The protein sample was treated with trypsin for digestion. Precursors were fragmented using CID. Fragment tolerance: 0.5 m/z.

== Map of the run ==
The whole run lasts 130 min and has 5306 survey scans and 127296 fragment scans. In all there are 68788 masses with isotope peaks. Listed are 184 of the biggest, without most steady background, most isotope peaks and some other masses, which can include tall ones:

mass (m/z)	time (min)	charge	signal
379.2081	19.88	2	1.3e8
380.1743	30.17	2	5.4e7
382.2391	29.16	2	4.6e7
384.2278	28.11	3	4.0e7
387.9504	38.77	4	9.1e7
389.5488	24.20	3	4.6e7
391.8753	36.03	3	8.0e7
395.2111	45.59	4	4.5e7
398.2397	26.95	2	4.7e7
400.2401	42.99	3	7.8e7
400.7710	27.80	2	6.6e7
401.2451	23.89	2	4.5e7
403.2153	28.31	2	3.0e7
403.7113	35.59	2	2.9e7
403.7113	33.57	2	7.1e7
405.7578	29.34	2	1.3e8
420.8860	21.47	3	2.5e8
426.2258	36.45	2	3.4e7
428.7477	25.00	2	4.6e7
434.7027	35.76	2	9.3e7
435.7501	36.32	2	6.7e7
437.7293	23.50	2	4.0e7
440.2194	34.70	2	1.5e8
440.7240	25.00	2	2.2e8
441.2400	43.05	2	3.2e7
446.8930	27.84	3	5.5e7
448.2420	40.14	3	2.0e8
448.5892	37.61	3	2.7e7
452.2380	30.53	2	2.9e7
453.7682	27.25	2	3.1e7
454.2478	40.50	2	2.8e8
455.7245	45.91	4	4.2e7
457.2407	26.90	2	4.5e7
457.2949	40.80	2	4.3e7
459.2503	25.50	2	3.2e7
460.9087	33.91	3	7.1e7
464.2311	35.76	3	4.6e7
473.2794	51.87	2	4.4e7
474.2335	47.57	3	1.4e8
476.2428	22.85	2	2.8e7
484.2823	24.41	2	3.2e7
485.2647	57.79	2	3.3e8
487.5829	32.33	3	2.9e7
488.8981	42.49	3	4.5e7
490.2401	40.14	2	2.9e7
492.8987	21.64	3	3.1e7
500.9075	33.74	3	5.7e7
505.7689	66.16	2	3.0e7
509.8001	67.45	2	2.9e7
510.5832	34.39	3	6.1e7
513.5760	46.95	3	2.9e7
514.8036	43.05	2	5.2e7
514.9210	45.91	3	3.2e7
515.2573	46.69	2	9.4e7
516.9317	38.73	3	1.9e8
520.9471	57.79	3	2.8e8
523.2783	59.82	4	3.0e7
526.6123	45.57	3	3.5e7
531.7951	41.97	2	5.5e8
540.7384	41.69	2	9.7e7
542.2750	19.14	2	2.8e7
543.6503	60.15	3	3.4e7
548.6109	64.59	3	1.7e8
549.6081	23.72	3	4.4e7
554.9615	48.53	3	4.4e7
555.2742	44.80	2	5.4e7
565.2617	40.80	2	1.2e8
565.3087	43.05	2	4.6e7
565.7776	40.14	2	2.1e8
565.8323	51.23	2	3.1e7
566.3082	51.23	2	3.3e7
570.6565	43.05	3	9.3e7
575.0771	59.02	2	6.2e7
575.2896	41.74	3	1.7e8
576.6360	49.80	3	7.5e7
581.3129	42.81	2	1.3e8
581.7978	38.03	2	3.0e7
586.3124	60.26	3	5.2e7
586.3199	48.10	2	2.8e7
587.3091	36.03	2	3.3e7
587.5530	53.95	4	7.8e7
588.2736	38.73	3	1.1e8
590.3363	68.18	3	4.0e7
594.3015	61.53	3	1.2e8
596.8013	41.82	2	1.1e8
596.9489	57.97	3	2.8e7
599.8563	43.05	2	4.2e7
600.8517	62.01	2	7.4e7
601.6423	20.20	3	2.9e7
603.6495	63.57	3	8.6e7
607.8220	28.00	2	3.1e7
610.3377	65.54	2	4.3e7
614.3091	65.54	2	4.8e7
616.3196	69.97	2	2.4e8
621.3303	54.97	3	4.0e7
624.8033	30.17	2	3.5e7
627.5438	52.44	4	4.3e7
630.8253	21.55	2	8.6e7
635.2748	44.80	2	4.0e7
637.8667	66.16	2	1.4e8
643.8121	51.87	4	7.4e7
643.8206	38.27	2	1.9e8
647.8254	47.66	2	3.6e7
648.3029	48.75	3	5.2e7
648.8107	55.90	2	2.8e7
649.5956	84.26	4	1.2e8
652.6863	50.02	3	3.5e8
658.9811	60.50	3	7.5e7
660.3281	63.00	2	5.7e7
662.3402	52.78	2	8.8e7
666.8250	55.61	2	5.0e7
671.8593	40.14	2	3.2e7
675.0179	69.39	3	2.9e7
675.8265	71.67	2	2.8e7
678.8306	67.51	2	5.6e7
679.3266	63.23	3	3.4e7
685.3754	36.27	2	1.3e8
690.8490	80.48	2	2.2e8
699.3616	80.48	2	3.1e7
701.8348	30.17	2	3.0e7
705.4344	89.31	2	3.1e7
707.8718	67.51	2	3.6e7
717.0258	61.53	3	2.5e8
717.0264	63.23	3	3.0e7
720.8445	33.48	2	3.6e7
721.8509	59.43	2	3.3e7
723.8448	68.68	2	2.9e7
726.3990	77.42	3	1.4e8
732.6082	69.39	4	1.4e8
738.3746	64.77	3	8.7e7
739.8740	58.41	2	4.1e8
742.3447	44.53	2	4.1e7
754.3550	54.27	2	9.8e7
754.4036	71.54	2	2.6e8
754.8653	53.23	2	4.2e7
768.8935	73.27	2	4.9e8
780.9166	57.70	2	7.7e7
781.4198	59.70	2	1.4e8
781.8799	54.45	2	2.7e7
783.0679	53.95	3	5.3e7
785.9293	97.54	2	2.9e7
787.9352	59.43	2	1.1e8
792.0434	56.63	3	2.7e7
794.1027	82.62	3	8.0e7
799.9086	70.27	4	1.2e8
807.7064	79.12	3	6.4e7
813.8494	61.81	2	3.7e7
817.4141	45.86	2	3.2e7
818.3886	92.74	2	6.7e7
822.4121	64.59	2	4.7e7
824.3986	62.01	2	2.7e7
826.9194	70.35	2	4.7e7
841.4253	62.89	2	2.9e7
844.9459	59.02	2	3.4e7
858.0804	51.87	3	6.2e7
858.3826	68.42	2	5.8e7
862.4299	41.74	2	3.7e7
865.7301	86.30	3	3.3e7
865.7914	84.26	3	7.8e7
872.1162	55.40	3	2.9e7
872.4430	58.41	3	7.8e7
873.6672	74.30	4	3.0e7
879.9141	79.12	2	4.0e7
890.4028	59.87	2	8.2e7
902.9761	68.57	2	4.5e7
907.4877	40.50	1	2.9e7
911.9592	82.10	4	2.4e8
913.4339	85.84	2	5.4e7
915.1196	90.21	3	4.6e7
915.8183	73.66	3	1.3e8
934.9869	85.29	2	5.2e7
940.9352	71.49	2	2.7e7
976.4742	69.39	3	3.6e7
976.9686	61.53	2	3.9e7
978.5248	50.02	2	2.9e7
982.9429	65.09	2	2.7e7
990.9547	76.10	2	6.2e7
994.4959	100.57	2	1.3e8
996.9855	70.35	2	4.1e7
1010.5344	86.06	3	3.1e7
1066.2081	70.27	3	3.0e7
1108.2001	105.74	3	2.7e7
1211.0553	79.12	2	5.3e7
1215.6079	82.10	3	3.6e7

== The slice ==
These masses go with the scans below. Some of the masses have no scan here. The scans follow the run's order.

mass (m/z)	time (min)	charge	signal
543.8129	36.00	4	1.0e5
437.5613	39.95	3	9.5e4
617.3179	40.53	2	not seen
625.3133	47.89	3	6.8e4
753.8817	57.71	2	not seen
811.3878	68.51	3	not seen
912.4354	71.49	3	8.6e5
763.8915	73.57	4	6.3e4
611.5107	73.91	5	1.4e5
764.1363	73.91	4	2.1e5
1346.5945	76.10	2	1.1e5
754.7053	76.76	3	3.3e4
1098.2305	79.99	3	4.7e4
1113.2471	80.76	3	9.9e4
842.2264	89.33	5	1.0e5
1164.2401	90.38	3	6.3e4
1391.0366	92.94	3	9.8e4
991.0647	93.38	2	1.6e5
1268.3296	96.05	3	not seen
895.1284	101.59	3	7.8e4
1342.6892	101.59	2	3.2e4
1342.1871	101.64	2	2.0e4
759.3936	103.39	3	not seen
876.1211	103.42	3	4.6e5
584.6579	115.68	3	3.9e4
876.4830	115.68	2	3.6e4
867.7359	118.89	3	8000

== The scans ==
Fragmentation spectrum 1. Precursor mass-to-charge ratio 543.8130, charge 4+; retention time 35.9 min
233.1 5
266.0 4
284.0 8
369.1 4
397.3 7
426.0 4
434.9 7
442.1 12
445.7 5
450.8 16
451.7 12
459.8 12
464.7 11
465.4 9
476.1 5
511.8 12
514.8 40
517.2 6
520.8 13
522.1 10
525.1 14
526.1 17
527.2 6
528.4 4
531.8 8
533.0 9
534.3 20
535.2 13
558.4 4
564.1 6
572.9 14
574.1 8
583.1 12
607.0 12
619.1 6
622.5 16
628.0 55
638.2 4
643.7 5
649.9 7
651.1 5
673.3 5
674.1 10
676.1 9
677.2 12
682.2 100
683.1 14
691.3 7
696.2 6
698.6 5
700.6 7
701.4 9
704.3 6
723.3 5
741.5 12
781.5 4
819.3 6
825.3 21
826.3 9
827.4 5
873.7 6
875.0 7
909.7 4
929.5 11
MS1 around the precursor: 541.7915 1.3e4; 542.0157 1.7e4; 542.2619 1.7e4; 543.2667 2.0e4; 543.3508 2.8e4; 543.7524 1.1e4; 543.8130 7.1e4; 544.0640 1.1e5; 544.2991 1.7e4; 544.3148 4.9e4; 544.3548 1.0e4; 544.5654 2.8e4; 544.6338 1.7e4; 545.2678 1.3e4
Assignment: KPEAPPAKVPEVPKEVVTEK (prob. 99%)
Peak labels: 459.8 [b9^2+]; 514.8 [y9^2+]; 572.9 [b11^2+]; 583.1 [y16^3+]; 607.0 [y17^3+]; 622.5 [b12^2+]; 628.0 [y11^2+]; 677.2 [y12^2+]; 682.2 [y19^3+]; 691.3 [b7]; 704.3 [y6]; 741.5 [y13^2+]; 819.3 [b8]; 909.7 [y17^2+]; 929.5 [y8]

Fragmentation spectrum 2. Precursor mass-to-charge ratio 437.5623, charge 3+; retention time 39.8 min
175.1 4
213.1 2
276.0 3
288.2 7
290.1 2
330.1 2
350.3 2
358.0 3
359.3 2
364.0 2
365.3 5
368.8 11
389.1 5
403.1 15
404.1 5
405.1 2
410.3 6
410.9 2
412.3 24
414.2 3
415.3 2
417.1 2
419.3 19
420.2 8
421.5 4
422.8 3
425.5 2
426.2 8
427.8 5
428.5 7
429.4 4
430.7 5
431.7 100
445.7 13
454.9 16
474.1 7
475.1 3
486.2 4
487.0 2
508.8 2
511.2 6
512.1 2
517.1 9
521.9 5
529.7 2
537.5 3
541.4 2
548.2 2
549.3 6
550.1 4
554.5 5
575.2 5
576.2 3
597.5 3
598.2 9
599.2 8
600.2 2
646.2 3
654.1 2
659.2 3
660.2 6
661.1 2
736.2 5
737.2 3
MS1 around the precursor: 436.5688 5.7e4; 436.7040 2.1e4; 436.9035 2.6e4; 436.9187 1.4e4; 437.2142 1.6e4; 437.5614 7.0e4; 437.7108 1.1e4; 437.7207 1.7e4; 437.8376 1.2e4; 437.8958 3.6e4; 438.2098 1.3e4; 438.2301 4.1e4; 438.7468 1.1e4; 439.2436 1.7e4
Assignment: LHIGDEATALDR (prob. 99%)
Peak labels: 175.1 [y1]; 290.1 [y2]; 368.8 [b7^2+]; 403.1 [y3]; 404.1 [y3 13C]; 419.3 [b8^2+]; 431.7 [precursor-H2O^3+]; 445.7 [y8^2+ or b9-H2O^2+]; 454.9 [b9^2+]; 575.2 [y5]; 646.2 [y6]; 736.2 [b7]; 737.2 [b7 13C]

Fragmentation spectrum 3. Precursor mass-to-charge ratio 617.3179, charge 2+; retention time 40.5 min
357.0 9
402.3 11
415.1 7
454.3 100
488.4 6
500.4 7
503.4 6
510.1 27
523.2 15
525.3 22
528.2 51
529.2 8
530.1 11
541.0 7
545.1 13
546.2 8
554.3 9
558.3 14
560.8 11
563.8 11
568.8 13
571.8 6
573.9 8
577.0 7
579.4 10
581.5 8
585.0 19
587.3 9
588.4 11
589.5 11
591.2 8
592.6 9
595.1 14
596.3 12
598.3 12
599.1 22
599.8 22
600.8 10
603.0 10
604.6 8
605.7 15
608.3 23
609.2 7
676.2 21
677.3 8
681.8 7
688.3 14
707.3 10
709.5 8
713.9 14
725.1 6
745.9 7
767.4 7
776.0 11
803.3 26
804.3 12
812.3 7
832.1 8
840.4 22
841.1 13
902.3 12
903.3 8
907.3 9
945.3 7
Assignment: IAM(ox)VDGTQINR (prob. 99%)
Peak labels: 402.3 [y3 or y7^2+]; 525.3 [y9^2+]; 528.2 [b5-H2O]; 529.2 [b5-H2O 13C]; 530.1 [y4]; 560.8 [y10^2+]; 603.0 [b6]; 608.3 [precursor-H2O^2+]; 688.3 [y6]; 803.3 [y7]; 804.3 [y7 13C]; 832.1 [b8]; 902.3 [y8]; 903.3 [y8 13C]; 945.3 [b9]

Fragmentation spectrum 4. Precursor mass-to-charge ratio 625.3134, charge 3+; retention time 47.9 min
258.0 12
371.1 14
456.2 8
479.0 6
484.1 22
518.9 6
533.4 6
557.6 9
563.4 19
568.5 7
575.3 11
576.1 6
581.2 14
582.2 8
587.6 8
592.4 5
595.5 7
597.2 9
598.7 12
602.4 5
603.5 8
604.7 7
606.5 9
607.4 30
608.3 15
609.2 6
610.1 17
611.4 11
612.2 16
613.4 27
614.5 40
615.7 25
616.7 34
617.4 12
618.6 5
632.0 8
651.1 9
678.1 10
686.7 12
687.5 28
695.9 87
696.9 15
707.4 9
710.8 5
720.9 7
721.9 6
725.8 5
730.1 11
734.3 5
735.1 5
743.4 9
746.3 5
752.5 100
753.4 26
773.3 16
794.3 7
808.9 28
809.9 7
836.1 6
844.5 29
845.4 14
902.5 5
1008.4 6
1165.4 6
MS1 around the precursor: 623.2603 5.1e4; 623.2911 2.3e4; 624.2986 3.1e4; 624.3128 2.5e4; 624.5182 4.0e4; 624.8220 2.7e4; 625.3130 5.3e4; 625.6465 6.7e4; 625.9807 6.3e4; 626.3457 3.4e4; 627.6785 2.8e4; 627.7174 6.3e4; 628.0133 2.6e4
Assignment: GEALLQTPECEIKEEGK (prob. 90%)
Peak labels: 258.0 [b3]; 371.1 [b4]; 456.2 [a5]; 484.1 [b5]; 563.4 [y15^3+]; 581.2 [y10^2+]; 606.5 [y16^3+]; 612.2 [b6]; 632.0 [y11^2+]; 695.9 [y12^2+]; 743.4 [y13-H2O^2+]; 752.5 [y13^2+]; 808.9 [y14^2+]; 844.5 [y15^2+]

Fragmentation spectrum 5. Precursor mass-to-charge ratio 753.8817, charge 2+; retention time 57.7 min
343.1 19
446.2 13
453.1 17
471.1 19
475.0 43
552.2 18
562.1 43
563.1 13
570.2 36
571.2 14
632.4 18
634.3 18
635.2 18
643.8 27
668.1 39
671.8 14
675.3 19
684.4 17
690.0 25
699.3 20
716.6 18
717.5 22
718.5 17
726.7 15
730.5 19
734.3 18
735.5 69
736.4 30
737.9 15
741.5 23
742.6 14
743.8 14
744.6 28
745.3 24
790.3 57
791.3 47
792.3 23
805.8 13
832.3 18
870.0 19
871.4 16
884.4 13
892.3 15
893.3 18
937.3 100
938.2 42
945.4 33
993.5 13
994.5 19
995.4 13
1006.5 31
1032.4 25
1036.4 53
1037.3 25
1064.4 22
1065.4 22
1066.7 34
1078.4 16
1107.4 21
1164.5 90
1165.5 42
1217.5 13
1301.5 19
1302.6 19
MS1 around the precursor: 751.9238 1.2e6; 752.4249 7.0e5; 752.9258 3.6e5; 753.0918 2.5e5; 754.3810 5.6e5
Assignment: TAAVGAVFDISNADR (prob. 99%)
Peak labels: 343.1 [b4]; 453.1 [b6-H2O]; 471.1 [b6]; 475.0 [y4]; 552.2 [b7-H2O]; 562.1 [y5]; 563.1 [y5 13C]; 570.2 [b7]; 571.2 [b7 13C]; 632.4 [y12^2+]; 668.1 [y13^2+]; 675.3 [y6]; 699.3 [b8-H2O]; 790.3 [y7]; 832.3 [b9]; 937.3 [y8]; 938.2 [y8 13C]; 945.4 [b10]; 1032.4 [b11]; 1036.4 [y9]; 1037.3 [y9 13C]; 1107.4 [y10]; 1164.5 [y11]; 1165.5 [y11 13C]; 1217.5 [b13]

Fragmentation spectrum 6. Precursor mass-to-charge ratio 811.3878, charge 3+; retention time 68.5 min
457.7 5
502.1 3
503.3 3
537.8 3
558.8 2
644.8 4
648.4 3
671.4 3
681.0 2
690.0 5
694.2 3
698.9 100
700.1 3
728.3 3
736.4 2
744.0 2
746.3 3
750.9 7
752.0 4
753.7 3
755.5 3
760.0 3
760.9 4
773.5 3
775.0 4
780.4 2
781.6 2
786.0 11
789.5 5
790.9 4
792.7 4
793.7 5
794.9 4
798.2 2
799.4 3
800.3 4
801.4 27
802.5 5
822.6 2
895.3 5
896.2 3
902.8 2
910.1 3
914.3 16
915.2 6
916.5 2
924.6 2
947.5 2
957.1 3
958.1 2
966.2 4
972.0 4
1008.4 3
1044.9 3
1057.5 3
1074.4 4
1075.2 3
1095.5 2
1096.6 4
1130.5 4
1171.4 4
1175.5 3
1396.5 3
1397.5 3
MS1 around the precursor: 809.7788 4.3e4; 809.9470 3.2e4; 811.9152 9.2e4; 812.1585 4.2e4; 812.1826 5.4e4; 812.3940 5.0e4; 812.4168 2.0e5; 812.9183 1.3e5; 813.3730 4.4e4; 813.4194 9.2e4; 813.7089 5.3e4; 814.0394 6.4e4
Assignment: no confident match

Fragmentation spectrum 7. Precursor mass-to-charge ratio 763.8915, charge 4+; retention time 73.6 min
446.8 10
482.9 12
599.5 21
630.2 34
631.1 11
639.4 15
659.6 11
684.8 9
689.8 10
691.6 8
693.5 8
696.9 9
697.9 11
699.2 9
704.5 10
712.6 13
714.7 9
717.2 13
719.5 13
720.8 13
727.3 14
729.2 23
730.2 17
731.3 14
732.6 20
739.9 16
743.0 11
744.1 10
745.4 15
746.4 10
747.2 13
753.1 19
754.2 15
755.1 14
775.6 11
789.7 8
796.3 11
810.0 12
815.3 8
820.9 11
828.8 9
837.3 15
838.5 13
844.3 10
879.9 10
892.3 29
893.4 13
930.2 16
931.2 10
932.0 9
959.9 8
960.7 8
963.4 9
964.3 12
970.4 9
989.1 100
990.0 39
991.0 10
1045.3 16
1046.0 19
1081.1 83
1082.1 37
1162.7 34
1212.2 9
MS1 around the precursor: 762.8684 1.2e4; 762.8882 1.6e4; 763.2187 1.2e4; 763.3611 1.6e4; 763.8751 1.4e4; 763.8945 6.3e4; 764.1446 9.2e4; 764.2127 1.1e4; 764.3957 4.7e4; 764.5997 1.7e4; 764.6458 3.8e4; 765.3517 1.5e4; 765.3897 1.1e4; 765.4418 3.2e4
Assignment: VGWARPELRPDVELGADDLAYVFNGHR (prob. 99%)
Peak labels: 630.2 [y5]; 631.1 [y5 13C]; 729.2 [y6]; 796.3 [b7 or y21^3+]; 810.0 [b14^2+]; 892.3 [y7]; 893.4 [y7 13C]; 963.4 [y8]; 989.1 [b18^2+]; 1081.1 [b20^2+]; 1162.7 [b21^2+ or b10]; 1212.2 [b22^2+]

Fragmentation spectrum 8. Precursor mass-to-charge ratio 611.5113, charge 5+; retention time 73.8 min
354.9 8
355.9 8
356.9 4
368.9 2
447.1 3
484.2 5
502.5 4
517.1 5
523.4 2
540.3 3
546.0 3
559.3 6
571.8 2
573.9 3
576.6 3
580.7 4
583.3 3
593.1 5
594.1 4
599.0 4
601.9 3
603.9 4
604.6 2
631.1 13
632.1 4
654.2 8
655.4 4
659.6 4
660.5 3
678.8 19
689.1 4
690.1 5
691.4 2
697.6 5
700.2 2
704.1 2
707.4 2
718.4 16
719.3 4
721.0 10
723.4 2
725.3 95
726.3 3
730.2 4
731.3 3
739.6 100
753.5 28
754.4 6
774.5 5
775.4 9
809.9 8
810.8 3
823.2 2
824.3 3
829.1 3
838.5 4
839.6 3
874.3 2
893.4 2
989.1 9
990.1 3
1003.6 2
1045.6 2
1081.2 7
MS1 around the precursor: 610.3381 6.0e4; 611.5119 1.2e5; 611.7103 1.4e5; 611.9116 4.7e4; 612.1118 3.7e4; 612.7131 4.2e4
Assignment: VGWARPELRPDVELGADDLAYVFN(deam)GHR (prob. 95%)
Peak labels: 484.2 [y4]; 631.1 [y5]; 632.1 [y5 13C]; 718.4 [y13^2+]; 721.0 [b20^3+]; 730.2 [y6]; 753.5 [b13^2+ or y20^3+]; 809.9 [b14^2+]; 893.4 [y7]; 989.1 [b18^2+]

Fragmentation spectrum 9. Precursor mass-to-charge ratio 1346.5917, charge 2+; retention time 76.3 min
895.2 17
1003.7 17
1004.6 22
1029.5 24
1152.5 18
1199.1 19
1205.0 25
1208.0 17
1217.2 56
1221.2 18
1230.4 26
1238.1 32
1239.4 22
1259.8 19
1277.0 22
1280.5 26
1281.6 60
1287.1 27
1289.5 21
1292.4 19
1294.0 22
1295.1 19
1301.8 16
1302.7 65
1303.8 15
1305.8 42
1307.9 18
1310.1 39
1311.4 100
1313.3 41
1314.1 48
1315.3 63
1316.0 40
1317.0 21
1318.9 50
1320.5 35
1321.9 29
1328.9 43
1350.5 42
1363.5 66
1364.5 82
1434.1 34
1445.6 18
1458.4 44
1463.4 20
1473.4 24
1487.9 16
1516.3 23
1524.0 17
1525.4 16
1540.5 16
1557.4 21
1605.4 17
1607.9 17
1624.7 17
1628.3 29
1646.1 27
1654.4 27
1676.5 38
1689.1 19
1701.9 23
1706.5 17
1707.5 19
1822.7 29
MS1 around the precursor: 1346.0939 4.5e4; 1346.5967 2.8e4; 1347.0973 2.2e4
Assignment: APLATGEDDDDEVPDLVEN(deam)FDEASK (prob. 20%); or APLATGEDDDDEVPDLVENFDEASK with an M+1 precursor (prob. 5%)
A deamidated peptide is hard to tell from a heavier isotope of the unmodified one.
Peak labels under the best match: 1152.5 [y10]; 1364.5 [y12]; 1445.6 [y13-H2O]; 1540.5 [b15]; 1822.7 [y16]

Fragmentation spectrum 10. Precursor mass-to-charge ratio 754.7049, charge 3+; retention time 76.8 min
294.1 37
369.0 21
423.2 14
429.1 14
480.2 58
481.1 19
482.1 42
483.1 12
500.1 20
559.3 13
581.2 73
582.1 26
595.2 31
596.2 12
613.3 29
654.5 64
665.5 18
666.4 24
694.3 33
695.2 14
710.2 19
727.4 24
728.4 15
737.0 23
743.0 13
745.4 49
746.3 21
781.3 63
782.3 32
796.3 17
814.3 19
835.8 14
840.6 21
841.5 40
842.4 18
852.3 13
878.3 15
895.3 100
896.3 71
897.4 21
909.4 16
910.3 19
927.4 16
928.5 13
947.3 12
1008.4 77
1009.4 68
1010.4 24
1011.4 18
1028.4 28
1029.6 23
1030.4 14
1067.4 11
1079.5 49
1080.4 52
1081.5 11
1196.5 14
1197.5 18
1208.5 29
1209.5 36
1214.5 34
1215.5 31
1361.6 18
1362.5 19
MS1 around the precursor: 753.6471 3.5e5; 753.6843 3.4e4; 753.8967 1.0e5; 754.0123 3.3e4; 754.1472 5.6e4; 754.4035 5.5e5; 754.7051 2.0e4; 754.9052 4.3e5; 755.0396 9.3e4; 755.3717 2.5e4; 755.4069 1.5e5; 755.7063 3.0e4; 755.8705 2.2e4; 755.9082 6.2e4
Assignment: DTDEEVREFLQNNLNLQGK (prob. 90%)
Peak labels: 423.2 [b7^2+]; 559.3 [y5]; 654.5 [y6-H2O]; 796.3 [b13^2+]; 852.3 [b14^2+]; 909.4 [b15^2+]; 1028.4 [y9]; 1362.5 [b11]

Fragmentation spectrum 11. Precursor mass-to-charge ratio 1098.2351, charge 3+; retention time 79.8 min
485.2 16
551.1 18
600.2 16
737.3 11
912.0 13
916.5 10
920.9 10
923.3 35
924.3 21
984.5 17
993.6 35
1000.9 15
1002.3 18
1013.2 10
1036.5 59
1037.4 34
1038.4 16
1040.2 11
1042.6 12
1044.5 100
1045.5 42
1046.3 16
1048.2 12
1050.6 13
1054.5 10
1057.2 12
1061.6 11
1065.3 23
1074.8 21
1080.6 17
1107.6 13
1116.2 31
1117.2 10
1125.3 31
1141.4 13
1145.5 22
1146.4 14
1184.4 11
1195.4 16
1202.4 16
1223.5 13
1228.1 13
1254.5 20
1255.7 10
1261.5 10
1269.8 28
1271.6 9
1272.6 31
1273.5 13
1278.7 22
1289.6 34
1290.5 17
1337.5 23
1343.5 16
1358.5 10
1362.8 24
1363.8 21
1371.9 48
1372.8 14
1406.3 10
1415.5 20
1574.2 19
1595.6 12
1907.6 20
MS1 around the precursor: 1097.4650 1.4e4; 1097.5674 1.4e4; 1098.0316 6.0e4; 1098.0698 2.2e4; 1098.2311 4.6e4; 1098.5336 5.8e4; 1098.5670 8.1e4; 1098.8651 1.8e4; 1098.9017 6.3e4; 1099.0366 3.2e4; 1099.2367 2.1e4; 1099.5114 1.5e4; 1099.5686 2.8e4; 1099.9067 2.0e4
Assignment: RLADTSVETGSPIVLEATYSGTPPISVSWMK (prob. 90%)
Peak labels: 551.1 [y4]; 737.3 [y6]; 912.0 [b18-H2O^2+]; 920.9 [b18^2+]; 993.6 [b19-H2O^2+]; 1040.2 [y19^2+]; 1044.5 [y9]; 1045.5 [y9 13C]; 1074.8 [b21^2+]; 1116.2 [b22-H2O^2+]; 1125.3 [b22^2+]; 1145.5 [y10]; 1146.4 [y10 13C]; 1202.4 [y11 or y23-H2O^2+]; 1269.8 [b25-H2O^2+]; 1271.6 [y12-H2O]; 1272.6 [y12-NH3]; 1273.5 [y12-NH3 13C]; 1278.7 [b25^2+]; 1289.6 [y12]; 1290.5 [y12 13C]; 1362.8 [b27-H2O^2+]; 1371.9 [b27^2+]; 1406.3 [b28-H2O^2+]; 1415.5 [b28^2+]; 1574.2 [b30^2+]

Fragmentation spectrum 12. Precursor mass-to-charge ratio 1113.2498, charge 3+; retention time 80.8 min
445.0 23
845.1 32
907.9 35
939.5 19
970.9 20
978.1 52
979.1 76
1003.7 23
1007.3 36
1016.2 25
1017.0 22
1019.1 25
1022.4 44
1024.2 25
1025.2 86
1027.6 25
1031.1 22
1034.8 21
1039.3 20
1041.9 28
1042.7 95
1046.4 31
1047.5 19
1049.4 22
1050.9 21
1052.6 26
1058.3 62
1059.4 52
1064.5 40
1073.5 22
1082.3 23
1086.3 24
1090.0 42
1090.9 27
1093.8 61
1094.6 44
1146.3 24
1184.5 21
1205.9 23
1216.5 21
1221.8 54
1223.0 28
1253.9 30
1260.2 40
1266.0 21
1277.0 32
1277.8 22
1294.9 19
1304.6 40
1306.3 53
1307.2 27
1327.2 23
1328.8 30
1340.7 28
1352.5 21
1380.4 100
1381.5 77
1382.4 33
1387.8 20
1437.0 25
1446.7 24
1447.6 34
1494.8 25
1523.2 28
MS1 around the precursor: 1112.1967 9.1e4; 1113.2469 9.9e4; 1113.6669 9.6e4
Assignment: VIHDNFGIVEGLMTTVHAITATQKTVDGPSGK with an M+1 precursor (prob. 70%)
Peak labels: 445.0 [y9^2+ or y5]; 1022.4 [y20^2+]; 1064.5 [b31^3+]; 1306.3 [y26^2+]; 1437.0 [y28^2+]; 1446.7 [b27^2+]; 1494.8 [y29^2+]

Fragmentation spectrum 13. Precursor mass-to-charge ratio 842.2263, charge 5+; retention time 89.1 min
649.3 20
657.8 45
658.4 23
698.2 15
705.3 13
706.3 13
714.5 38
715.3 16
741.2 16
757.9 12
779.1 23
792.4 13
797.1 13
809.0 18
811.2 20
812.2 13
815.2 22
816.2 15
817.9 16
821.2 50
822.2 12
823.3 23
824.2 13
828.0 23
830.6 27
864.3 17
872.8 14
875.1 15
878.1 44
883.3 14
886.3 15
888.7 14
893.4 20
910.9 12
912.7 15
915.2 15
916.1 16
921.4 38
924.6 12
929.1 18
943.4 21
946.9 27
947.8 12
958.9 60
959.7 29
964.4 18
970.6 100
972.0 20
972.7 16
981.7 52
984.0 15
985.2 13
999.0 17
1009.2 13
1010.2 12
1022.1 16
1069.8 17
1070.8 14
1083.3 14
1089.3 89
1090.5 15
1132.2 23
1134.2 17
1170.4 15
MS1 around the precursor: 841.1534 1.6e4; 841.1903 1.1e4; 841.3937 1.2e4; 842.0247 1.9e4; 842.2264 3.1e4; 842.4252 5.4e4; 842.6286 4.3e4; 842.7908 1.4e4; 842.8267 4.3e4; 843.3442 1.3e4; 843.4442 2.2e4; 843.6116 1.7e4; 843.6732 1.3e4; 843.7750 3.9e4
Assignment: LGIPMSVLMGANIASEVAEEKFC(cam)ETTIGC(cam)KDPAQGQLLK with an M+1 precursor (prob. 80%)
Peak labels: 657.8 [y12^2+]; 714.5 [y13^2+]; 878.1 [b18^2+]; 970.6 [y26^3+]

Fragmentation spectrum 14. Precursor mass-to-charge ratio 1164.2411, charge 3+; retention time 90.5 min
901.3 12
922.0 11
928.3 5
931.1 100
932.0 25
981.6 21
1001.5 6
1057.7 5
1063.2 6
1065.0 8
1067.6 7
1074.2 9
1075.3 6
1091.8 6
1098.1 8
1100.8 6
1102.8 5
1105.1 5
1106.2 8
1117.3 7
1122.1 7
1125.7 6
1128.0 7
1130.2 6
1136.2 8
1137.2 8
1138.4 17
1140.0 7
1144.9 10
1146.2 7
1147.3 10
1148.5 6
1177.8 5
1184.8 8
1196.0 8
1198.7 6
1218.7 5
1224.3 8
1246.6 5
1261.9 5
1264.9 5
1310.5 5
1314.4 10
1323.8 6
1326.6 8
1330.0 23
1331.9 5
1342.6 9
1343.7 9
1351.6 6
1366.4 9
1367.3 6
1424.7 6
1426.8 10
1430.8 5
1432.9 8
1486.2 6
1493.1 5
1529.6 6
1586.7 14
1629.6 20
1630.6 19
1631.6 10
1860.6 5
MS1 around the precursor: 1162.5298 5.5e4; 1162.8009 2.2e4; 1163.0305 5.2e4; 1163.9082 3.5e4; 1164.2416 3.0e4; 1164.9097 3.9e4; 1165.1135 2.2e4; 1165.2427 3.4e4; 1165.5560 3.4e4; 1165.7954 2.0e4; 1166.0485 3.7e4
Assignment: LLDVWGC(cam)NAALEWTPPQDTGNTELLGYTVQK with an M+1 precursor (prob. 55%)
Peak labels: 922.0 [y17-H2O^2+]; 931.1 [y17^2+]; 981.6 [y18^2+]; 1074.2 [y19^2+]; 1196.0 [y21^2+]; 1323.8 [y24^2+]; 1342.6 [b12]; 1343.7 [b12 13C]; 1426.8 [b26^2+]; 1629.6 [b14]; 1630.6 [b14 13C]

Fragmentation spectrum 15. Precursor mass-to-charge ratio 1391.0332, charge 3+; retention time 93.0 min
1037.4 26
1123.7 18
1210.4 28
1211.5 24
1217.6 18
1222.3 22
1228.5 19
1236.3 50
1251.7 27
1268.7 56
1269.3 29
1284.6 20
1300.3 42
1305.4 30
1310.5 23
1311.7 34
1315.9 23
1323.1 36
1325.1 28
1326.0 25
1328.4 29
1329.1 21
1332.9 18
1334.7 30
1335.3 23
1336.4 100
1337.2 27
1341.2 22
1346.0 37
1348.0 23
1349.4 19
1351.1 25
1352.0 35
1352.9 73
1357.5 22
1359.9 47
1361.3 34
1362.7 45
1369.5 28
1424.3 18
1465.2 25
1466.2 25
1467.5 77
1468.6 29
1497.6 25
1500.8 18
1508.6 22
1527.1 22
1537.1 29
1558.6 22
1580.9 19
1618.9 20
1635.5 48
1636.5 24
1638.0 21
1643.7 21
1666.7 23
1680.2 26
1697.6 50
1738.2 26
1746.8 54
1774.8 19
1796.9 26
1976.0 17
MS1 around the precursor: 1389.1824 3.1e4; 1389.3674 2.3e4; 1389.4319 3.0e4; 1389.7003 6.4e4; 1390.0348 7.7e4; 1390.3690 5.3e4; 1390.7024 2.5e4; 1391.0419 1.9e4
Assignment: AALPSHVVTMLDNFPTNLHPM(ox)SQLSAAVTALNSESNFAR with an M+3 precursor (prob. 40%); or AALPSHVVTMLDNFPTNLHP(ox)MSQLSAAVTALNSESNFAR with an M+3 precursor (prob. 5%)
The fragments leave the site open.
Peak labels under the best match: 1037.4 [y9]; 1217.6 [b12-H2O]; 1305.4 [y36^3+]; 1336.4 [y25^2+]; 1359.9 [b25^2+]; 1467.5 [y27^2+]; 1680.2 [b32^2+]; 1697.6 [y31^2+]; 1746.8 [y32^2+]

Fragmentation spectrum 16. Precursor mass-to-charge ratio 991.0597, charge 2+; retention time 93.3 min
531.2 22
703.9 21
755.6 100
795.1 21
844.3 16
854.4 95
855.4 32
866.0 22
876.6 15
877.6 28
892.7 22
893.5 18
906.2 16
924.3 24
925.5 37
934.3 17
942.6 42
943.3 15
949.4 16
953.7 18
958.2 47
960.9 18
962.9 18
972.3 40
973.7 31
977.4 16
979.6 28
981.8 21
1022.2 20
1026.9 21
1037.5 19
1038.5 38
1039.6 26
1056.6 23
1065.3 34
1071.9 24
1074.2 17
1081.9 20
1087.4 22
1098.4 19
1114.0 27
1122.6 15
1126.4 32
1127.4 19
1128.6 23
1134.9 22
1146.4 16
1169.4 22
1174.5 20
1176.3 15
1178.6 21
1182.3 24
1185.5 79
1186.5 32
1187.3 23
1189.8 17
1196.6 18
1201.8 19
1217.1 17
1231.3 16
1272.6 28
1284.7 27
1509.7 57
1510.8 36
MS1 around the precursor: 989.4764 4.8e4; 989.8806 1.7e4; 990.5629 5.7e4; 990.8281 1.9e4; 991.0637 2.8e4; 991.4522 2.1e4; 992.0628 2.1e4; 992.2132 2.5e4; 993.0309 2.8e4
Assignment: INQDPQ(deam)VM(ox)LAPLISIALK (prob. 35%); or INQ(deam)DPQVM(ox)LAPLISIALK (prob. 25%); or IN(deam)QDPQVM(ox)LAPLISIALK (prob. 20%); or INQDPQVM(ox)LAPLISIALK with an M+1 precursor (prob. 15%)
Peak labels under the best match: 531.2 [y5]; 854.4 [y8]; 855.4 [y8 13C]; 877.6 [y16^2+]; 925.5 [y9]; 943.3 [b8]; 981.8 [precursor-H2O^2+]; 1038.5 [y10]; 1039.6 [y10 13C]; 1185.5 [y11]; 1186.5 [y11 13C]; 1284.7 [y12]; 1510.8 [y14]

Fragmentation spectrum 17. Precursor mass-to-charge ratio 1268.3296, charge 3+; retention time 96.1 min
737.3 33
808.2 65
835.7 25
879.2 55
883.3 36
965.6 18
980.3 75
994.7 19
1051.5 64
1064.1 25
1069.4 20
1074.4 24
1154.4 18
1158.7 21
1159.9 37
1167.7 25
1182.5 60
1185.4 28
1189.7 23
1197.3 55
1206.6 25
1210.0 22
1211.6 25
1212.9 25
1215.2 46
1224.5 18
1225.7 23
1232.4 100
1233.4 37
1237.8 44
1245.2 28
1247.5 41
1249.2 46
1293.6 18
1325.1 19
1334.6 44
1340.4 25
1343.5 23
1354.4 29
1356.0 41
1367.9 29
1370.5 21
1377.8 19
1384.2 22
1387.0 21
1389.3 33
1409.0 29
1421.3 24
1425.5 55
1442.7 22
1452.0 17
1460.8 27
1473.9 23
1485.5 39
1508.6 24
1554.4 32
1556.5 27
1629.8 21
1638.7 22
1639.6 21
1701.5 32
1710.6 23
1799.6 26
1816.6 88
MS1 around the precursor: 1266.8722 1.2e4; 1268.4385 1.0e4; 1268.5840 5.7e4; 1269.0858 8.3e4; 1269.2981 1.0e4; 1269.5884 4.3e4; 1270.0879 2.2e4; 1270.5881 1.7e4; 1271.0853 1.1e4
Assignment: TLLSITTGGSGSMYSLQGVHGDMNVILWPIQSGILR with an M+1 precursor (prob. 25%); or TLLSITTGGSGSMYSLQGVHGDMN(deam)VILWPIQSGILR (prob. 25%); or TLLSITTGGSGSMYSLQ(deam)GVHGDMNVILWPIQSGILR (prob. 5%)
A deamidated peptide is hard to tell from a heavier isotope of the unmodified one.
Peak labels under the best match: 883.3 [y8]; 1182.5 [y10]; 1206.6 [b13]; 1245.2 [b25-H2O^2+]; 1377.8 [y12-NH3]; 1508.6 [y28^2+ or b29^2+]; 1556.5 [b30-H2O^2+]; 1701.5 [b33^2+]

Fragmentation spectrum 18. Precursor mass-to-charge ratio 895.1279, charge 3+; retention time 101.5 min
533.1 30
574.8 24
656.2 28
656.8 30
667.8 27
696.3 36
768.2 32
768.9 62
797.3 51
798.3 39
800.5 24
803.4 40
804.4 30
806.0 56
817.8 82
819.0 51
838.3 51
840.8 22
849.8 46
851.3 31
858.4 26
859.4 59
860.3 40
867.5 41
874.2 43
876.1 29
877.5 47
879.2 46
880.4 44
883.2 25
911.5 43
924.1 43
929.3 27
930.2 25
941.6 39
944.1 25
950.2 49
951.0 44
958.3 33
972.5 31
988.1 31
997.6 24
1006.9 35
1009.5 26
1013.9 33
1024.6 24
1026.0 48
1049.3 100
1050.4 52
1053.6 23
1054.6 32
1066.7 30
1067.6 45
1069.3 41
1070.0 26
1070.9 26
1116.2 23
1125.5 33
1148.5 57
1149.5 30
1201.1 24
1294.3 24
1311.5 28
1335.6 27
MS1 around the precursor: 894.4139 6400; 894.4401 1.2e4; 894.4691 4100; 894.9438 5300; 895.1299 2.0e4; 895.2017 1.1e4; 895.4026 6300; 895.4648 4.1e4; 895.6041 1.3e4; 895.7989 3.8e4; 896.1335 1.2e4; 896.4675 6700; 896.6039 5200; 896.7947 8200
Assignment: YSPDC(cam)TIIVVSNPVDILTYVTWK (prob. 90%)
Peak labels: 533.1 [y4]; 574.8 [b10^2+]; 667.8 [y11^2+]; 696.3 [y5]; 768.2 [y13^2+]; 797.3 [y6]; 817.8 [y14^2+]; 858.4 [y15-H2O^2+]; 867.5 [y15^2+]; 924.1 [y16^2+]; 944.1 [b17^2+]; 950.2 [b8]; 1049.3 [b9]; 1050.4 [b9 13C]; 1125.5 [b20^2+]; 1148.5 [b10]; 1149.5 [b10 13C]

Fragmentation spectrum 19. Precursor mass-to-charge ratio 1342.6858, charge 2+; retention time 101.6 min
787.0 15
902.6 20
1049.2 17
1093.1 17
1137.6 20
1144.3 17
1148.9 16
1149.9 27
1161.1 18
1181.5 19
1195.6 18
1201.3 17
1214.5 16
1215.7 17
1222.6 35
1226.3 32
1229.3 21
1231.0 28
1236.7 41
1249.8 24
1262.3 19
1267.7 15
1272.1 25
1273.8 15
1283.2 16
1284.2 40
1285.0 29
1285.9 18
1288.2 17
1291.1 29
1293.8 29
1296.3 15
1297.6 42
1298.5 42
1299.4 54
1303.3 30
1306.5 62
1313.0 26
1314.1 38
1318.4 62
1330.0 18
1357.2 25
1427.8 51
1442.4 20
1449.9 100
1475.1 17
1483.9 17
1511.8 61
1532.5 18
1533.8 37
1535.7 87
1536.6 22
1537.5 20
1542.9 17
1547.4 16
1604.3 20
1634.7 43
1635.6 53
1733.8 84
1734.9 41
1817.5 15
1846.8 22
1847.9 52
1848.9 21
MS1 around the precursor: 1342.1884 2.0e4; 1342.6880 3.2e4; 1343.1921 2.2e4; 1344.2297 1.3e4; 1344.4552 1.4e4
Assignment: YSPDC(cam)TIIVVSNPVDILTYVTWK with an M+1 precursor (prob. 20%); or YSPDC(cam)TIIVVSN(deam)PVDILTYVTWK (prob. 5%)
A deamidated peptide is hard to tell from a heavier isotope of the unmodified one.
Peak labels under the best match: 1049.2 [b9]; 1535.7 [y13]; 1536.6 [y13 13C]; 1634.7 [y14]; 1635.6 [y14 13C]; 1733.8 [y15]; 1734.9 [y15 13C]; 1846.8 [y16]

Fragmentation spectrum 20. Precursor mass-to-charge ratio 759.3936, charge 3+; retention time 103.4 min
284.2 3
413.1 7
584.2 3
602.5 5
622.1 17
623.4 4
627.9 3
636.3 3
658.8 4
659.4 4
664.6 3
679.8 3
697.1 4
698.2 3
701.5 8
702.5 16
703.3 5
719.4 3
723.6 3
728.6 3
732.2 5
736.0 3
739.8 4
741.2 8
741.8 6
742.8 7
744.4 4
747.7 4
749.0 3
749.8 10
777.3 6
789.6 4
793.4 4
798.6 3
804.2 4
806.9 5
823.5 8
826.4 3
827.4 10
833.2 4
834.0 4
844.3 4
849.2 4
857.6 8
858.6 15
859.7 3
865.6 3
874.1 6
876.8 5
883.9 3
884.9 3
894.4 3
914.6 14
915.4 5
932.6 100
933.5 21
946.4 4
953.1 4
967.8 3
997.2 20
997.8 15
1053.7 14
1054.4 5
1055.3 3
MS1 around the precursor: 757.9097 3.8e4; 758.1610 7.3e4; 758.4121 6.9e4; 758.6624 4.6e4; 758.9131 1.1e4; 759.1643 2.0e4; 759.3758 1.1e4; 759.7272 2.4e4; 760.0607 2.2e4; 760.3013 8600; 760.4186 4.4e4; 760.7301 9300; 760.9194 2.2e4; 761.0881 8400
Assignment: GLLEPLGLACTFIDDISAYHK (prob. 90%)
Peak labels: 413.1 [b4]; 622.1 [y17^3+]; 623.4 [b6]; 793.4 [b8]; 827.4 [y15^2+ or b16-H2O^2+]; 932.6 [y17^2+]; 997.2 [y18^2+ or b19^2+]; 1053.7 [y19^2+]

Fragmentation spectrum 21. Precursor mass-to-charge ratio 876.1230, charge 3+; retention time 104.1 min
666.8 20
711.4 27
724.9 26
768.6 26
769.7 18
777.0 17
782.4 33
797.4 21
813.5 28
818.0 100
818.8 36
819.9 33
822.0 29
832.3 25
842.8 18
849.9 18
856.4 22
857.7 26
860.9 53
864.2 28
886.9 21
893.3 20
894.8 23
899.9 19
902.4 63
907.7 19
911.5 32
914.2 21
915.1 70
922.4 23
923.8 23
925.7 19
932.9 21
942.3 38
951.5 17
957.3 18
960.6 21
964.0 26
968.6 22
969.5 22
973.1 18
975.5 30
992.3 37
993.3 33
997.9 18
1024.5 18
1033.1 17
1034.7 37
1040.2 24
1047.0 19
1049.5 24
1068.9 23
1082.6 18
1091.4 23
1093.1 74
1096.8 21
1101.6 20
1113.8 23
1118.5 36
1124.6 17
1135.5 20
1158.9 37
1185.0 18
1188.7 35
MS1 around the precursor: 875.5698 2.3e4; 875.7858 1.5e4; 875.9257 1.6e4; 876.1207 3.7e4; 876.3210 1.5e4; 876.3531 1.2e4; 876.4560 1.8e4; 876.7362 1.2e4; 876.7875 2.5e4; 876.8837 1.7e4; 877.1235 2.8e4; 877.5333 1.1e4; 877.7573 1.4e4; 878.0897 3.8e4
Compared with scan 18, the neutral mass is about 57.01 Da lighter. Recurring here: that scan's y6, y13^2+ and y14^2+. Moved by the same mass: that scan's b8 to 893.3, b9 to 992.3, b10 to 1091.4.
Assignment: YSPDCTIIVVSNPVDILTYVTWK (prob. 60%)
Peak labels: 724.9 [y12^2+]; 768.6 [y13^2+]; 797.4 [y6]; 818.0 [y14^2+]; 893.3 [b8]; 992.3 [b9]; 1082.6 [y19^2+]; 1091.4 [b10]; 1188.7 [y21^2+]

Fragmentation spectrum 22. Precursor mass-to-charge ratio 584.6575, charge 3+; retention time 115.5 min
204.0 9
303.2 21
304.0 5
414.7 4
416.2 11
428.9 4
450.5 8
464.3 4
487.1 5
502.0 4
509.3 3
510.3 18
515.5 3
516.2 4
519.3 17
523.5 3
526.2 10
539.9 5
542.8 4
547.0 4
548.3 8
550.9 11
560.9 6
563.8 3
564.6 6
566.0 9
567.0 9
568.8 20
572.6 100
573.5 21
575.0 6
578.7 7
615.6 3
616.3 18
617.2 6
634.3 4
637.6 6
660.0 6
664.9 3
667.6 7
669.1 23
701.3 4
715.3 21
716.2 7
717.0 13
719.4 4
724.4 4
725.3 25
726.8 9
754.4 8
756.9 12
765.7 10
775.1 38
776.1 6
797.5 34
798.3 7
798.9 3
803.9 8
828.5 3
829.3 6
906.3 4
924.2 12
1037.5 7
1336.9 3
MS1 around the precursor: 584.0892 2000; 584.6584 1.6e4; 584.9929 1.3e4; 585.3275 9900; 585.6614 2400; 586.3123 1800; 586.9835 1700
Assignment: GTSFEFALAIVEALVGK (prob. 99%)
Peak labels: 204.0 [y2]; 303.2 [y3]; 414.7 [y8^2+]; 416.2 [y4]; 450.5 [y9^2+]; 487.1 [y5]; 510.3 [b10-H2O^2+]; 519.3 [b10^2+]; 568.8 [b11^2+]; 616.3 [y6]; 617.2 [y6 13C]; 669.1 [b13^2+ or b6]; 715.3 [y7]; 716.2 [y7 13C]; 725.3 [b14^2+]; 754.4 [y14^2+]; 775.1 [b15^2+]; 797.5 [y15^2+]; 803.9 [b16^2+]; 828.5 [y8]; 906.3 [b9-H2O]; 924.2 [b9]; 1037.5 [b10]

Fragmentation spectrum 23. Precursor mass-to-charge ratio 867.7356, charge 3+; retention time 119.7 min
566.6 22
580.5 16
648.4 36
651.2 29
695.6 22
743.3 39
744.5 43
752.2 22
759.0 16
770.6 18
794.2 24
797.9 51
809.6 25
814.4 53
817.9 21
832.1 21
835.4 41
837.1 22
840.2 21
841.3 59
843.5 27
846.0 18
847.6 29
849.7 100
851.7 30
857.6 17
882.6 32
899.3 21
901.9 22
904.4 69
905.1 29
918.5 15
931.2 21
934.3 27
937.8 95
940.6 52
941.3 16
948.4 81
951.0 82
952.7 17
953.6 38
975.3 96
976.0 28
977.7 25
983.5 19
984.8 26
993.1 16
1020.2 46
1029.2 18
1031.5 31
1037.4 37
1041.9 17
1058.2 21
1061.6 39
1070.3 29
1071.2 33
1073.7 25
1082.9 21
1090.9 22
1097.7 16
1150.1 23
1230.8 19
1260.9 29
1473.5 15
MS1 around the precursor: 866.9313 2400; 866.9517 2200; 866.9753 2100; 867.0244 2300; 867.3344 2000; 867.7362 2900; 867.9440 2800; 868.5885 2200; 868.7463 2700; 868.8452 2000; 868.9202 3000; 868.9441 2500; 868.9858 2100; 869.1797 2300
Assignment: no reliable match

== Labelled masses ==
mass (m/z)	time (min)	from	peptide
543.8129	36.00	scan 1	KPEAPPAKVPEVPKEVVTEK
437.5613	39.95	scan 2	LHIGDEATALDR
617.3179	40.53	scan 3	IAM(ox)VDGTQINR
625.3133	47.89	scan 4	GEALLQTPECEIKEEGK
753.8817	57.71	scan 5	TAAVGAVFDISNADR
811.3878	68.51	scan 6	unknown
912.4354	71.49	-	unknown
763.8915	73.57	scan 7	VGWARPELRPDVELGADDLAYVFNGHR
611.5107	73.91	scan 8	VGWARPELRPDVELGADDLAYVFN(deam)GHR
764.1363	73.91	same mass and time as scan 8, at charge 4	VGWARPELRPDVELGADDLAYVFN(deam)GHR
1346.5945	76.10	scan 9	APLATGEDDDDEVPDLVEN(deam)FDEASK (only a guess)
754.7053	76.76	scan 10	DTDEEVREFLQNNLNLQGK
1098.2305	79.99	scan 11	RLADTSVETGSPIVLEATYSGTPPISVSWMK
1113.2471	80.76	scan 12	VIHDNFGIVEGLMTTVHAITATQKTVDGPSGK with an M+1 precursor (uncertain)
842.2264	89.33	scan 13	LGIPMSVLMGANIASEVAEEKFC(cam)ETTIGC(cam)KDPAQGQLLK with an M+1 precursor (uncertain)
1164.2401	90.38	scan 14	LLDVWGC(cam)NAALEWTPPQDTGNTELLGYTVQK with an M+1 precursor (uncertain)
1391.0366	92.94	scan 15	AALPSHVVTMLDNFPTNLHPM(ox)SQLSAAVTALNSESNFAR with an M+3 precursor (only a guess)
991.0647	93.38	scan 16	INQDPQ(deam)VM(ox)LAPLISIALK (modification uncertain)
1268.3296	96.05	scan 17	TLLSITTGGSGSMYSLQGVHGDMNVILWPIQSGILR with an M+1 precursor (only a guess)
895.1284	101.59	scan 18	YSPDC(cam)TIIVVSNPVDILTYVTWK
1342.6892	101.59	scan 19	YSPDC(cam)TIIVVSNPVDILTYVTWK with an M+1 precursor (only a guess)
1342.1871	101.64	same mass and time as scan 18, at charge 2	YSPDC(cam)TIIVVSNPVDILTYVTWK
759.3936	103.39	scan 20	GLLEPLGLACTFIDDISAYHK
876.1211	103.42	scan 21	YSPDCTIIVVSNPVDILTYVTWK (uncertain)
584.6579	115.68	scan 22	GTSFEFALAIVEALVGK
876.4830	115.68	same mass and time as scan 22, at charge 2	GTSFEFALAIVEALVGK
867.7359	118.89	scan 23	unknown